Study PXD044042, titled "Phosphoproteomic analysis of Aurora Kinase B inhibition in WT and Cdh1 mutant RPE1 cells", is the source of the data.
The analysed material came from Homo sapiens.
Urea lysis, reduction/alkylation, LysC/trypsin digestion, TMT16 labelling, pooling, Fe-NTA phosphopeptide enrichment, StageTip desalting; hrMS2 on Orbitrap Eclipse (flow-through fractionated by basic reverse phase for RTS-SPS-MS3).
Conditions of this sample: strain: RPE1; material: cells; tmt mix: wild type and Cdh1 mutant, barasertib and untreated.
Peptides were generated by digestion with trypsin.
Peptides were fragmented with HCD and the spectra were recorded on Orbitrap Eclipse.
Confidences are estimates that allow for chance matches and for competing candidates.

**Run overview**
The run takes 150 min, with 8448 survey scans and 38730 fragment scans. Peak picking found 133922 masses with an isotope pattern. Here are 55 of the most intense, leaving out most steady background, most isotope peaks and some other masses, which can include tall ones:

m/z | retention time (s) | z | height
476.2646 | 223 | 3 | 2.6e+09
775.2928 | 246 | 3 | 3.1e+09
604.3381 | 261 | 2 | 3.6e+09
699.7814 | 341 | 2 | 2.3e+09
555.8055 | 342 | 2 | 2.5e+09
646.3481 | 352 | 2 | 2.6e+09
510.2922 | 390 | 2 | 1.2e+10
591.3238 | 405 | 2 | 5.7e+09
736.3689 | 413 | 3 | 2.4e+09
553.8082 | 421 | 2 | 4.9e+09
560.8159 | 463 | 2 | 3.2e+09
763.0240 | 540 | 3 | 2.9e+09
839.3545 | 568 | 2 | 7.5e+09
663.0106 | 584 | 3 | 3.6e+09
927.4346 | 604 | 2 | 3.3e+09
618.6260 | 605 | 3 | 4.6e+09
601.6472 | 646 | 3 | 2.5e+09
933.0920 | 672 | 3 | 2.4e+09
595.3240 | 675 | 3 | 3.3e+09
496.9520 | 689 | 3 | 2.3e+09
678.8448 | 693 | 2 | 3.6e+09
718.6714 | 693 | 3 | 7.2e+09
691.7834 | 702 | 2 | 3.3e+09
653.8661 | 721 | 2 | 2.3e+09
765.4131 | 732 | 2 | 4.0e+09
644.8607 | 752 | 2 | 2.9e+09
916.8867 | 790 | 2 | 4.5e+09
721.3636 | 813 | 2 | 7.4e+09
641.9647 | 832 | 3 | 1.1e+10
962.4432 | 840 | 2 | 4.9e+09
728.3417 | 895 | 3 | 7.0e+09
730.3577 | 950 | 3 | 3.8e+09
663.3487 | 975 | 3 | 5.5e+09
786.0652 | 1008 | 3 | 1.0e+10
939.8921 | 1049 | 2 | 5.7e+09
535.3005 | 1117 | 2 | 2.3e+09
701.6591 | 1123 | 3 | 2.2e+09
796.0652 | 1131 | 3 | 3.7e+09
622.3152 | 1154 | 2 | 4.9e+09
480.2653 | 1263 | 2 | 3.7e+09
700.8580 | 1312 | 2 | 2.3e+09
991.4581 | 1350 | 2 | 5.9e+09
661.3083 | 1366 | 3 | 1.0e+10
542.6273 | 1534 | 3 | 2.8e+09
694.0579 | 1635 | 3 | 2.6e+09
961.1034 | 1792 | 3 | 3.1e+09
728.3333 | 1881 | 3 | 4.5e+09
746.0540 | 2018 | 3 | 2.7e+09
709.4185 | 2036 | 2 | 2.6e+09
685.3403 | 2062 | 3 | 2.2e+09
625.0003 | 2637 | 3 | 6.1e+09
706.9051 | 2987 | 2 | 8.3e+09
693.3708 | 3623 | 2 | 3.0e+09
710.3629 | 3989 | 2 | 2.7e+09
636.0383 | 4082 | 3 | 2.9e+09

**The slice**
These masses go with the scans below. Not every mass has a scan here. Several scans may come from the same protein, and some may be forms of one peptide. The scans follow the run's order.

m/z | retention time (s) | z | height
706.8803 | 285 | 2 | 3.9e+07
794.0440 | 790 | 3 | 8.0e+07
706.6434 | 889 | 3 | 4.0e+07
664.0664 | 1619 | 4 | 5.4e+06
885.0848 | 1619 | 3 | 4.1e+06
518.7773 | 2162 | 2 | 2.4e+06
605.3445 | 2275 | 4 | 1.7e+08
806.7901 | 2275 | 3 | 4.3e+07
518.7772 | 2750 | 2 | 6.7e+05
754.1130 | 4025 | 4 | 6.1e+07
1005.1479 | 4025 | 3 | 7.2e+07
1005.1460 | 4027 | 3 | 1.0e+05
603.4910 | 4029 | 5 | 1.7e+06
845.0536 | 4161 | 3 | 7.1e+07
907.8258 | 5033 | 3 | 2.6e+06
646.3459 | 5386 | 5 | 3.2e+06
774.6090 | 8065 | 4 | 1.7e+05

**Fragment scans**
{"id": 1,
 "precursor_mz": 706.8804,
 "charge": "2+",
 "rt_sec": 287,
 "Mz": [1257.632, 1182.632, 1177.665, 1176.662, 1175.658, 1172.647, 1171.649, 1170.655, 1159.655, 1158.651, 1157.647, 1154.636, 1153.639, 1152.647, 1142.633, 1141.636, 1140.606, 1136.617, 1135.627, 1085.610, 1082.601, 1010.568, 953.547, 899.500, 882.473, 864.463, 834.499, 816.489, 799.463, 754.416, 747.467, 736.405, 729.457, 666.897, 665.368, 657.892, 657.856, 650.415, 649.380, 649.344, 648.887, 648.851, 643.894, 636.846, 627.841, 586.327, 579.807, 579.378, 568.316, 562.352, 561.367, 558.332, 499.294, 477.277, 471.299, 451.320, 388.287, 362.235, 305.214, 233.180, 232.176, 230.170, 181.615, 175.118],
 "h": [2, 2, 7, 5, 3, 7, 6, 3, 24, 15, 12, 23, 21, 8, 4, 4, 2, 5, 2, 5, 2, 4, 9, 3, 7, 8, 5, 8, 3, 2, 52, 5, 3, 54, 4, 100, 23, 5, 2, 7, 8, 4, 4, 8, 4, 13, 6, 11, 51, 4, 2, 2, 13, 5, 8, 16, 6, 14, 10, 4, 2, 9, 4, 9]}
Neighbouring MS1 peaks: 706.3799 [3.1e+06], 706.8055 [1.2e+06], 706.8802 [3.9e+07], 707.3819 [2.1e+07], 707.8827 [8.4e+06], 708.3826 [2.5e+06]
ID: (tmtpro)-GHS(ph)PAQK(tmtpro)
Confidence: 99%
Fragment matches:
* 305.214 = cleaved tag
* 362.235 = b1
* 451.320 = y1
* 471.299 = a2
* 477.277 = y6-98^2
* 499.294 = b2
* 561.367 = y2-18
* 562.352 = y2-17
* 568.316 = b3-98
* 579.378 = y2
* 650.415 = y3
* 657.892 = precursor-98^2
* 665.368 = b4-98
* 729.457 = y4-18
* 736.405 = b5-98
* 747.467 = y4
* 816.489 = y5-98
* 864.463 = b6-98
* 953.547 = y6-98

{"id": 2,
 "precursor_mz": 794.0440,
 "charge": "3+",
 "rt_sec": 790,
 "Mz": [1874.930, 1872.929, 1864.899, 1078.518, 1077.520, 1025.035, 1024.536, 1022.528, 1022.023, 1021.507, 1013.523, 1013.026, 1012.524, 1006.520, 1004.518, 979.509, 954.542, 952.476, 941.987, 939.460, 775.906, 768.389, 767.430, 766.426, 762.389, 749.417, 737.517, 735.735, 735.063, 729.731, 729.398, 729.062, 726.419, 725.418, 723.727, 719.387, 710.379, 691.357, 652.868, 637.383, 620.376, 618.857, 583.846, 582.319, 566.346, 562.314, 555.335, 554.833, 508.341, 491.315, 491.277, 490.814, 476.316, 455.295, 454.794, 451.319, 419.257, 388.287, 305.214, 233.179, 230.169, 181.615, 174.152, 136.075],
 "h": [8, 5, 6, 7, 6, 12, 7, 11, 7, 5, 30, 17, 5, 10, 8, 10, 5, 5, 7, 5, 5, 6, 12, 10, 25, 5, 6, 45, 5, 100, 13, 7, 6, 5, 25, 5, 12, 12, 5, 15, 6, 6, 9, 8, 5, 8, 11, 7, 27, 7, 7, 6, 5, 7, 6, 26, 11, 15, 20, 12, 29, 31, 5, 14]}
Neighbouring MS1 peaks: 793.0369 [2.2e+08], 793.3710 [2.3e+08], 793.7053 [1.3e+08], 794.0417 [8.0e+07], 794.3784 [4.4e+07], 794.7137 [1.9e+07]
ID: (tmtpro)-K(tmtpro)GNAEGS(ph)S(ph)DEEGK(tmtpro)
Confidence: 90%
Fragment matches:
* 305.214 = cleaved tag
* 451.319 = y1
* 454.794 = b3^2
* 455.295 = b3^2 iso1
* 491.315 = y2-17
* 508.341 = y2
* 554.833 = b5^2
* 637.383 = y3
* 737.517 = b1
* 766.426 = y4

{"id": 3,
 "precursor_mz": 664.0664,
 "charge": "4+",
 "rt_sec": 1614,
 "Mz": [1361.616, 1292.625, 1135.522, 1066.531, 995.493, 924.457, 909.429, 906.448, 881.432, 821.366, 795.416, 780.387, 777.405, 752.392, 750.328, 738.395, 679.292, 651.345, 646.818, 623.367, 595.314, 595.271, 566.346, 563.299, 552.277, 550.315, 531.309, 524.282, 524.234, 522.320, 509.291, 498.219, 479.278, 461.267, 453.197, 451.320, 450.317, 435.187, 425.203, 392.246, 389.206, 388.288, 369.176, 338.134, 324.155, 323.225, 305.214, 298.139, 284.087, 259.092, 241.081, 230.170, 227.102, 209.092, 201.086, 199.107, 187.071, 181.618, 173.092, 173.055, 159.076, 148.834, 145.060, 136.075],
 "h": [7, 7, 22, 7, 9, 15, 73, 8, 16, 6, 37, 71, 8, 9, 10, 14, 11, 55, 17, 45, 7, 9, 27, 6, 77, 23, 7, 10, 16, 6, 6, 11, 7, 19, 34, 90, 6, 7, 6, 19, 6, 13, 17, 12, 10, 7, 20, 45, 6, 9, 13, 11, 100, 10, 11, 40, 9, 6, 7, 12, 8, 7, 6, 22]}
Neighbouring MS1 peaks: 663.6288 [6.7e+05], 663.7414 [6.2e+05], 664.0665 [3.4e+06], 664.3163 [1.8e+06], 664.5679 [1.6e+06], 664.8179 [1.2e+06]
ID: (tmtpro)-SC(cam)VEEPEPEPEAAEGDGDK(tmtpro)
Confidence: 99%
Fragment matches:
* 145.060 = internal-GD-28
* 159.076 = internal-EG-28
* 173.055 = internal-GD
* 173.092 = internal-EA-28
* 187.071 = internal-EG
* 199.107 = internal-EP-28
* 201.086 = internal-EA
* 209.092 = internal-EP-18
* 227.102 = internal-EP
* 241.081 = internal-EE-18
* 259.092 = internal-EE
* 298.139 = internal-PEA
* 305.214 = cleaved tag
* 324.155 = internal-PEP
* 369.176 = internal-PEAA
* 389.206 = y5-18^2
* 392.246 = b1
* 451.320 = y1
* 453.197 = internal-EPEP
* 498.219 = internal-PEAAE
* 524.234 = internal-PEPEA
* 524.282 = a2
* 552.277 = b2
* 566.346 = y2
* 595.271 = internal-PEPEAA
* 623.367 = y3
* 646.818 = y10^2
* 651.345 = b3
* 679.292 = internal-PEPEPE
* 738.395 = y4
* 752.392 = a4
* 777.405 = y5-18
* 780.387 = b4
* 795.416 = y5
* 881.432 = a5
* 906.448 = y6-18
* 909.429 = b5
* 924.457 = y6
* 995.493 = y7
* 1066.531 = y8
* 1135.522 = b7
* 1292.625 = y10
* 1361.616 = b9

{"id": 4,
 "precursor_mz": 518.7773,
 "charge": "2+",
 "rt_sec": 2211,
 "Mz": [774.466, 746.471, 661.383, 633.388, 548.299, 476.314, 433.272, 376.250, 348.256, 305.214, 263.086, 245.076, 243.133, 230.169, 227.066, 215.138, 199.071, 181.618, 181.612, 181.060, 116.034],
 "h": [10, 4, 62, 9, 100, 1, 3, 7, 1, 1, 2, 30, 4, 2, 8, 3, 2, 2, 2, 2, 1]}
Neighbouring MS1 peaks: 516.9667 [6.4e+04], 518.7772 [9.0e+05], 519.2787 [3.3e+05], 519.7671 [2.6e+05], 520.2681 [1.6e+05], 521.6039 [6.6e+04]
ID: (tmtpro)-AGDLLED
Confidence: 98%
Fragment matches:
* 116.034 = y1-18
* 215.138 = internal-LE-28
* 243.133 = internal-LE
* 245.076 = y2-18
* 263.086 = y2
* 305.214 = cleaved tag
* 348.256 = a1
* 376.250 = b1
* 433.272 = b2
* 548.299 = b3
* 633.388 = a4
* 661.383 = b4
* 746.471 = a5
* 774.466 = b5

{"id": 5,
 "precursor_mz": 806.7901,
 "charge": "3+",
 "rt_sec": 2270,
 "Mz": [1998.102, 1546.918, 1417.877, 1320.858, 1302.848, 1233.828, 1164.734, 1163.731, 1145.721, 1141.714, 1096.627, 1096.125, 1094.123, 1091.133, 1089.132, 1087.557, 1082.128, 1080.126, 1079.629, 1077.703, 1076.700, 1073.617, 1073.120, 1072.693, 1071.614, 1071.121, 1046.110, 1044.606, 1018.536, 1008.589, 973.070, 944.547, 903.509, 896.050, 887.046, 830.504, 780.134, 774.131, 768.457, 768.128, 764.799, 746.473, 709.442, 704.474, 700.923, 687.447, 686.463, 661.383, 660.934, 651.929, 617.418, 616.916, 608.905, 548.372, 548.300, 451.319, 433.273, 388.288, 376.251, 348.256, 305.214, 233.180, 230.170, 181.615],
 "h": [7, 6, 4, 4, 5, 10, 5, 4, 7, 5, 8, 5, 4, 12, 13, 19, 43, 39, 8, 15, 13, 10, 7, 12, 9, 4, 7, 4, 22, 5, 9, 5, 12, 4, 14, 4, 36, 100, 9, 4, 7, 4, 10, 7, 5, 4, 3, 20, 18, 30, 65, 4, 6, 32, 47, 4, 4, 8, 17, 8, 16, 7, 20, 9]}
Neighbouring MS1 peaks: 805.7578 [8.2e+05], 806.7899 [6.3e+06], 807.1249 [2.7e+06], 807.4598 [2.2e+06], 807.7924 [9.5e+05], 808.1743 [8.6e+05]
Relative to scan 4, the neutral mass is about 1381.81 Da heavier. The peaks in common include that scan's b1, b2, b3 and b4.
ID: (tmtpro)-AGDLLEDS(ph)PK(tmtpro)RPK(tmtpro)
Confidence: 99%
Fragment matches:
* 305.214 = cleaved tag
* 348.256 = a1
* 376.251 = b1
* 433.273 = b2
* 451.319 = y1
* 548.300 = b3
* 548.372 = y2
* 608.905 = y5-17^2
* 617.418 = y5^2
* 651.929 = y6-98^2
* 661.383 = b4
* 686.463 = y3-18
* 687.447 = y3-17
* 700.923 = y6^2
* 704.474 = y3
* 709.442 = y7-98^2
* 774.131 = precursor-98^3
* 830.504 = y9-98^2
* 887.046 = y10-98^2
* 903.509 = b6
* 973.070 = y12-98^2
* 1018.536 = b7
* 1087.557 = b8-98
* 1233.828 = y5
* 1302.848 = y6-98
* 1417.877 = y7-98
* 1546.918 = y8-98

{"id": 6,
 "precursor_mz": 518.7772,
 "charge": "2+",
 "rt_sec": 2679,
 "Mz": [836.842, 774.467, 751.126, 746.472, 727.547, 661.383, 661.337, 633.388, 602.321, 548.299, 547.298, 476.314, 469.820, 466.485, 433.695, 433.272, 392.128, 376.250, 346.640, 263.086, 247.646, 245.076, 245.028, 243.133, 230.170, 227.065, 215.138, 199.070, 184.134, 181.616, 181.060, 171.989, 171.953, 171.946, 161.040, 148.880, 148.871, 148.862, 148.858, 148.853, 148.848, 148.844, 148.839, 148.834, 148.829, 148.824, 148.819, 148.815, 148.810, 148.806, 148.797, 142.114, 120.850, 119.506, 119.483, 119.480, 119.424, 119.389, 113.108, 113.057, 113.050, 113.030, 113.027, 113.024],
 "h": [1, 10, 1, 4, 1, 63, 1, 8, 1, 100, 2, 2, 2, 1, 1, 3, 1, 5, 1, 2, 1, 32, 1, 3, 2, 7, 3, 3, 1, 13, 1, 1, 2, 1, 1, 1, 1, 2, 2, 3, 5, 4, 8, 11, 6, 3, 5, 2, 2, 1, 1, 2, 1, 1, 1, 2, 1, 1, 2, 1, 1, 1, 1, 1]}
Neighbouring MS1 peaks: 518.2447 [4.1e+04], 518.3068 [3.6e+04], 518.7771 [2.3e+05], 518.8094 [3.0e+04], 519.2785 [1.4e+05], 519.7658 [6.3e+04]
The same precursor as scan 4, but 8 min later. Recurring here: scan 4's b1, b2, b3, b4, b5 and y2.
ID: (tmtpro)-AGDLLED
Confidence: 85%
Fragment matches:
* 215.138 = internal-LE-28
* 243.133 = internal-LE
* 245.076 = y2-18
* 263.086 = y2
* 376.250 = b1
* 433.272 = b2
* 548.299 = b3
* 633.388 = a4
* 661.383 = b4
* 746.472 = a5
* 774.467 = b5

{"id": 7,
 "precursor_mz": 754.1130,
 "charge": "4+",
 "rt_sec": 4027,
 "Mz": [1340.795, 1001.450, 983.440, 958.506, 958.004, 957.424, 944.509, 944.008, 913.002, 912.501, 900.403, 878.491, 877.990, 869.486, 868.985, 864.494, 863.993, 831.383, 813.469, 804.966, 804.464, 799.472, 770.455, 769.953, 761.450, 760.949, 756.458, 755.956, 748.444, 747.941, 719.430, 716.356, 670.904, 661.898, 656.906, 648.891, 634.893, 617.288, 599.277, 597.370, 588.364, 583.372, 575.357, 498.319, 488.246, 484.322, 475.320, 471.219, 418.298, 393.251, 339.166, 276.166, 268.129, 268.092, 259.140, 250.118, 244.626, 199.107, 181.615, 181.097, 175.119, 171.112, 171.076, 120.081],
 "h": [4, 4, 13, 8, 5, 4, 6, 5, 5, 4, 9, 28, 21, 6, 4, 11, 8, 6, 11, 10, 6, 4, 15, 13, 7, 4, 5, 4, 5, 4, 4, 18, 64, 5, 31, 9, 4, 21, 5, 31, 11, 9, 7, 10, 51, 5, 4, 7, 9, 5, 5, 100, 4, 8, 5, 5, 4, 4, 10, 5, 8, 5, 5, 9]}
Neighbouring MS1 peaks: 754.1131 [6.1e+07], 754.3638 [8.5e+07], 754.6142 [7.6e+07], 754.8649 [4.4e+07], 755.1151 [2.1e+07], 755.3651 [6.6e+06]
ID: (tmtpro)-LGPGRPLPTFPTSEC(cam)TS(ph)DVEPDTR
Confidence: 90%
Other possibilities: (tmtpro)-LGPGRPLPTFPTSEC(cam)T(ph)SDVEPDTR (confidence 5%)
The peaks do not settle the modification site.
Fragment matches (top candidate):
* 120.081 = imm F
* 171.112 = internal-PT-28
* 175.119 = y1
* 181.097 = internal-PT-18
* 199.107 = internal-PT
* 244.626 = y4^2
* 259.140 = y2-17
* 276.166 = y2
* 393.251 = b5^2
* 418.298 = b1
* 471.219 = y4-17
* 475.320 = b2
* 488.246 = y4
* 498.319 = b7^2
* 588.364 = b9-18^2
* 597.370 = b9^2
* 599.277 = y5-18
* 617.288 = y5
* 661.898 = b10-18^2
* 670.904 = b10^2
* 716.356 = y6
* 719.430 = b11^2
* 760.949 = b12-18^2
* 761.450 = b12-18^2 iso1
* 769.953 = b12^2
* 770.455 = b12^2 iso1
* 804.464 = b13-18^2
* 804.966 = b13-18^2 iso1
* 813.469 = b13^2
* 831.383 = y7
* 868.985 = b14-18^2
* 869.486 = b14-18^2 iso1
* 877.990 = b14^2
* 878.491 = b14^2 iso1
* 900.403 = y8-98
* 958.004 = b15^2
* 958.506 = b15^2 iso1
* 1001.450 = y9-98
* 1340.795 = b10

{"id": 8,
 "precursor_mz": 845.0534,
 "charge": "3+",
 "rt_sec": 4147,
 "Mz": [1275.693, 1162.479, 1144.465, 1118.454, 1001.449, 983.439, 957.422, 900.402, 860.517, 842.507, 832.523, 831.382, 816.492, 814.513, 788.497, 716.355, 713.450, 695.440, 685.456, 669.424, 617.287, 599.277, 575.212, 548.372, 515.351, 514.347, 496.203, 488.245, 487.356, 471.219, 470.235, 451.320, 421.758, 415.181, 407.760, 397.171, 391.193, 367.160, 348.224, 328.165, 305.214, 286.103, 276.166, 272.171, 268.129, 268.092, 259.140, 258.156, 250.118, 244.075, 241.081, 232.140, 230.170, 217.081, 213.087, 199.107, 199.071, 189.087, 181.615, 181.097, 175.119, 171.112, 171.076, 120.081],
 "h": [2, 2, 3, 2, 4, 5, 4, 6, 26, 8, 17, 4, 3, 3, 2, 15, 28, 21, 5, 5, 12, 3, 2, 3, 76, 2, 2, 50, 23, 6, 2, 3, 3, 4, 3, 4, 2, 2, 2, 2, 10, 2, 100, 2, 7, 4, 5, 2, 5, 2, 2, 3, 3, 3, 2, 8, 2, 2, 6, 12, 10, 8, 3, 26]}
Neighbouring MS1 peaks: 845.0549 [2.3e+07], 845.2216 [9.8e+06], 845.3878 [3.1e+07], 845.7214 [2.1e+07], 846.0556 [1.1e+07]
Relative to scan 7, this peptide measures about 480.28 Da lighter. The peaks in common include that scan's y1, y2, y4, y5, y6 and y7. Shifted by that mass: scan 7's b10 to 860.517 (b5 here).
ID: (tmtpro)-PLPTFPTSEC(cam)TS(ph)DVEPDTR
Confidence: 70%
Other possibilities: (tmtpro)-PLPTFPTS(ph)EC(cam)TSDVEPDTR (confidence 10%); (tmtpro)-PLPTFPT(ph)SEC(cam)TSDVEPDTR (confidence 10%); (tmtpro)-PLPTFPTSEC(cam)T(ph)SDVEPDTR (confidence 5%)
The peaks do not settle the modification site.
Fragment matches (top candidate):
* 120.081 = imm F
* 171.076 = internal-TS-18
* 171.112 = internal-PT-28
* 175.119 = y1
* 181.097 = internal-PT-18
* 189.087 = internal-TS
* 199.071 = internal-SE-18
* 199.107 = internal-PT
* 213.087 = internal-PD
* 217.081 = internal-SE
* 258.156 = y2-18
* 259.140 = y2-17
* 276.166 = y2
* 305.214 = cleaved tag
* 391.193 = y3
* 415.181 = internal-PTSE
* 470.235 = y4-18
* 471.219 = y4-17
* 487.356 = a2
* 488.245 = y4
* 515.351 = b2
* 575.212 = internal-PTSEC(cam)
* 599.277 = y5-18
* 617.287 = y5
* 685.456 = a4
* 695.440 = b4-18
* 713.450 = b4
* 716.355 = y6
* 831.382 = y7
* 832.523 = a5
* 842.507 = b5-18
* 860.517 = b5
* 900.402 = y8-98
* 1001.449 = y9-98

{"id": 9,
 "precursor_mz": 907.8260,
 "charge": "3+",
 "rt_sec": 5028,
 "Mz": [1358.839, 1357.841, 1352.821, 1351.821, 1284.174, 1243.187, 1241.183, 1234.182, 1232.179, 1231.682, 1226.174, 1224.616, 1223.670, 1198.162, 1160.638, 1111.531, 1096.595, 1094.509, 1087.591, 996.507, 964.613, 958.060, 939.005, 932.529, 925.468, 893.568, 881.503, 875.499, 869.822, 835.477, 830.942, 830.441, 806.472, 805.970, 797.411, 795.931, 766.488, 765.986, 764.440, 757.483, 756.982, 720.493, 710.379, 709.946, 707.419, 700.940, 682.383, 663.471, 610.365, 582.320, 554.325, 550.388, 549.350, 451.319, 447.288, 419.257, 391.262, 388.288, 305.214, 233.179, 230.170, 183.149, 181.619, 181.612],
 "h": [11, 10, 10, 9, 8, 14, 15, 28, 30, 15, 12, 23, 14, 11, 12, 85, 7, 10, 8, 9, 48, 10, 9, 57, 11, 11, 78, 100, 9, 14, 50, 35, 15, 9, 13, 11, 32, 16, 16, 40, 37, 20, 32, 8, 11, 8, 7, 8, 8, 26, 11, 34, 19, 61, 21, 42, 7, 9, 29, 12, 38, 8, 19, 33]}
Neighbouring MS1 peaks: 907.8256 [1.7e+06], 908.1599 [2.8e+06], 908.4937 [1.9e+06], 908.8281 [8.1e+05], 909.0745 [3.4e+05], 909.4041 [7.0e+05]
ID: (tmtpro)-NYQSQADIPIRS(ph)PFGIVK(tmtpro)
Confidence: 99%
Fragment matches:
* 305.214 = cleaved tag
* 391.262 = a1
* 419.257 = b1
* 451.319 = y1
* 550.388 = y2
* 554.325 = a2
* 582.320 = b2
* 663.471 = y3
* 682.383 = a3
* 710.379 = b3
* 720.493 = y4
* 756.982 = y11-98^2
* 757.483 = y11-98^2 iso1
* 795.931 = b11^2
* 797.411 = b4
* 805.970 = y11^2
* 806.472 = y11^2 iso1
* 830.441 = b12-98^2
* 830.942 = b12-98^2 iso1
* 925.468 = b5
* 964.613 = y6
* 996.507 = b6
* 1094.509 = b7-17
* 1111.531 = b7
* 1224.616 = b8

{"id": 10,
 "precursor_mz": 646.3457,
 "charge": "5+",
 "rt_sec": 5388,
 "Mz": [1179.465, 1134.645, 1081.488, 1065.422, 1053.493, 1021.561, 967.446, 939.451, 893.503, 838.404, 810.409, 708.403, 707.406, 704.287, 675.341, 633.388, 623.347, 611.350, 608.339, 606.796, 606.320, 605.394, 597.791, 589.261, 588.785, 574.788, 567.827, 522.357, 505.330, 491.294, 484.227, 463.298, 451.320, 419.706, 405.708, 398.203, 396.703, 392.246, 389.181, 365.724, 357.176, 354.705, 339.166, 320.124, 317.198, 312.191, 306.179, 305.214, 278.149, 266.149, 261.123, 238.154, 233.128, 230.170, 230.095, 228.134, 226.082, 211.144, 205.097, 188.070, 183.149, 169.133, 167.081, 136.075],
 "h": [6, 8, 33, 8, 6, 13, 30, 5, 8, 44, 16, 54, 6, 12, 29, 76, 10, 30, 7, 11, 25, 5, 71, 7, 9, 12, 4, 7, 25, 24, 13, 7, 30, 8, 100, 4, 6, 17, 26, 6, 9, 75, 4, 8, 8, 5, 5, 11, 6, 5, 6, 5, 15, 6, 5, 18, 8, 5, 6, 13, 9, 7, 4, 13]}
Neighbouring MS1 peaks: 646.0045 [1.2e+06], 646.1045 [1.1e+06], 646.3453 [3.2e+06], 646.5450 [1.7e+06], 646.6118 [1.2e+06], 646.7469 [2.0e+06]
ID: (tmtpro)-SIQPYQIPITGPAAVTSQS(ph)PVPC(cam)K(tmtpro)
Confidence: 60%
Other possibilities: (tmtpro)-SIQPYQIPITGPAAVTS(ph)QSPVPC(cam)K(tmtpro) (confidence 15%); (tmtpro)-SIQPYQIPITGPAAVT(ph)SQSPVPC(cam)K(tmtpro) (confidence 5%); (tmtpro)-SIQPYQIPIT(ph)GPAAVTSQSPVPC(cam)K(tmtpro) (confidence 5%)
The peaks do not settle the modification site.
Fragment matches (top candidate):
* 136.075 = imm Y
* 305.214 = cleaved tag
* 306.179 = y2^2
* 312.191 = internal-PIT
* 354.705 = y3^2
* 389.181 = internal-QPY
* 392.246 = b1
* 451.320 = y1
* 505.330 = b2
* 605.394 = a3
* 611.350 = y2
* 633.388 = b3
* 708.403 = y3
* 893.503 = b5
* 1021.561 = b6
* 1134.645 = b7

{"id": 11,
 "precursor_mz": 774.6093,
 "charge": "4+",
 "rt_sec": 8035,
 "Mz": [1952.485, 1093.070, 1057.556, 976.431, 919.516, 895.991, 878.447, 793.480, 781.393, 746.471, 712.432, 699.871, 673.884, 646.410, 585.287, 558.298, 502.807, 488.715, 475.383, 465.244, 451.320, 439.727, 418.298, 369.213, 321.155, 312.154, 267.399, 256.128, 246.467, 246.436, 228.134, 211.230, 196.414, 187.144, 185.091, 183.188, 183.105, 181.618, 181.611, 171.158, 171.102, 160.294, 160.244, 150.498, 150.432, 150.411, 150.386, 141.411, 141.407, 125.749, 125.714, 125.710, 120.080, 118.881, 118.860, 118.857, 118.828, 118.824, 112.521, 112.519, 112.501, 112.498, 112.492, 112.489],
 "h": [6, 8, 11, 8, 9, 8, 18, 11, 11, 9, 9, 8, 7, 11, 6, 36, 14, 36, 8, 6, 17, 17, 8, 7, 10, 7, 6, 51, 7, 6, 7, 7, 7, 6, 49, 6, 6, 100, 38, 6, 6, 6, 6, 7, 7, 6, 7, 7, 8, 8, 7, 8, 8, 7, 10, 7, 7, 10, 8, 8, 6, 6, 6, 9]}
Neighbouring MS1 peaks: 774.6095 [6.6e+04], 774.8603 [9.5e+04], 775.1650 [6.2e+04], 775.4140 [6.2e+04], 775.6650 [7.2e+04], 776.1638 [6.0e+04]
ID: (ac)-AAAITDMADLEELSRLS(ph)PLPPGS(ph)PGSAAR
Confidence: 70%
Other possibilities: (ac)-AAAITDMADLEELS(ph)RLSPLPPGS(ph)PGSAAR (confidence 20%)
The peaks do not settle the modification site.
Fragment matches (top candidate):
* 185.091 = b2
* 228.134 = a3
* 256.128 = b3
* 369.213 = b4
* 439.727 = y10-98^2
* 488.715 = y10^2
* 558.298 = y6
* 585.287 = b6
* 781.393 = y9-98
* 878.447 = y10-98
* 976.431 = y10

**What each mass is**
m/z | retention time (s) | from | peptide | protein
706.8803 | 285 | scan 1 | (tmtpro)-GHS(ph)PAQK(tmtpro) | ZNF638
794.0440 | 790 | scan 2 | (tmtpro)-K(tmtpro)GNAEGS(ph)S(ph)DEEGK(tmtpro) | HDGF
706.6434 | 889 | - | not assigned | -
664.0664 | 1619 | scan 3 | (tmtpro)-SC(cam)VEEPEPEPEAAEGDGDK(tmtpro) | HDGF
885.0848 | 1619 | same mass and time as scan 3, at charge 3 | (tmtpro)-SC(cam)VEEPEPEPEAAEGDGDK(tmtpro) | HDGF
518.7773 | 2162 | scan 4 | (tmtpro)-AGDLLED | HDGF
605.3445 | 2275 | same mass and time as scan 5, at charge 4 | (tmtpro)-AGDLLEDS(ph)PK(tmtpro)RPK(tmtpro) | HDGF
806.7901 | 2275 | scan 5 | (tmtpro)-AGDLLEDS(ph)PK(tmtpro)RPK(tmtpro) | HDGF
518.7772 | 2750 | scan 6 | (tmtpro)-AGDLLED | HDGF
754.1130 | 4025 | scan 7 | (tmtpro)-LGPGRPLPTFPTSEC(cam)TS(ph)DVEPDTR (site uncertain) | DDX54
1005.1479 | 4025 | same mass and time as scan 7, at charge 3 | (tmtpro)-LGPGRPLPTFPTSEC(cam)TS(ph)DVEPDTR (site uncertain) | DDX54
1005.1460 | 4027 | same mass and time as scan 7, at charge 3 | (tmtpro)-LGPGRPLPTFPTSEC(cam)TS(ph)DVEPDTR (site uncertain) | DDX54
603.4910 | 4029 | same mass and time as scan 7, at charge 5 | (tmtpro)-LGPGRPLPTFPTSEC(cam)TS(ph)DVEPDTR (site uncertain) | DDX54
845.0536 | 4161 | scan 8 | (tmtpro)-PLPTFPTSEC(cam)TS(ph)DVEPDTR (site uncertain) | DDX54
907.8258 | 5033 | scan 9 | (tmtpro)-NYQSQADIPIRS(ph)PFGIVK(tmtpro) | ZNF638
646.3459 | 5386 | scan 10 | (tmtpro)-SIQPYQIPITGPAAVTSQS(ph)PVPC(cam)K(tmtpro) (site uncertain) | RMC1
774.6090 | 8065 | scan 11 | (ac)-AAAITDMADLEELSRLS(ph)PLPPGS(ph)PGSAAR (site uncertain) | AEBP2

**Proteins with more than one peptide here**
- Scans 1 and 9: 2 peptides of Zinc finger protein 638 (ZNF638, Q14966). These scans cover residues 372-389 and 603-609 of its 1978 residues.
- Scans 2, 3, 4, 5 and 6: 4 peptides of Hepatoma-derived growth factor (HDGF, P51858). These scans cover residues 107-138 and 158-170 of its 240 residues.
- Scans 7 and 8: 2 peptides of ATP-dependent RNA helicase DDX54 (DDX54, Q8TDD1). These scans cover residues 59-82 of its 881 residues.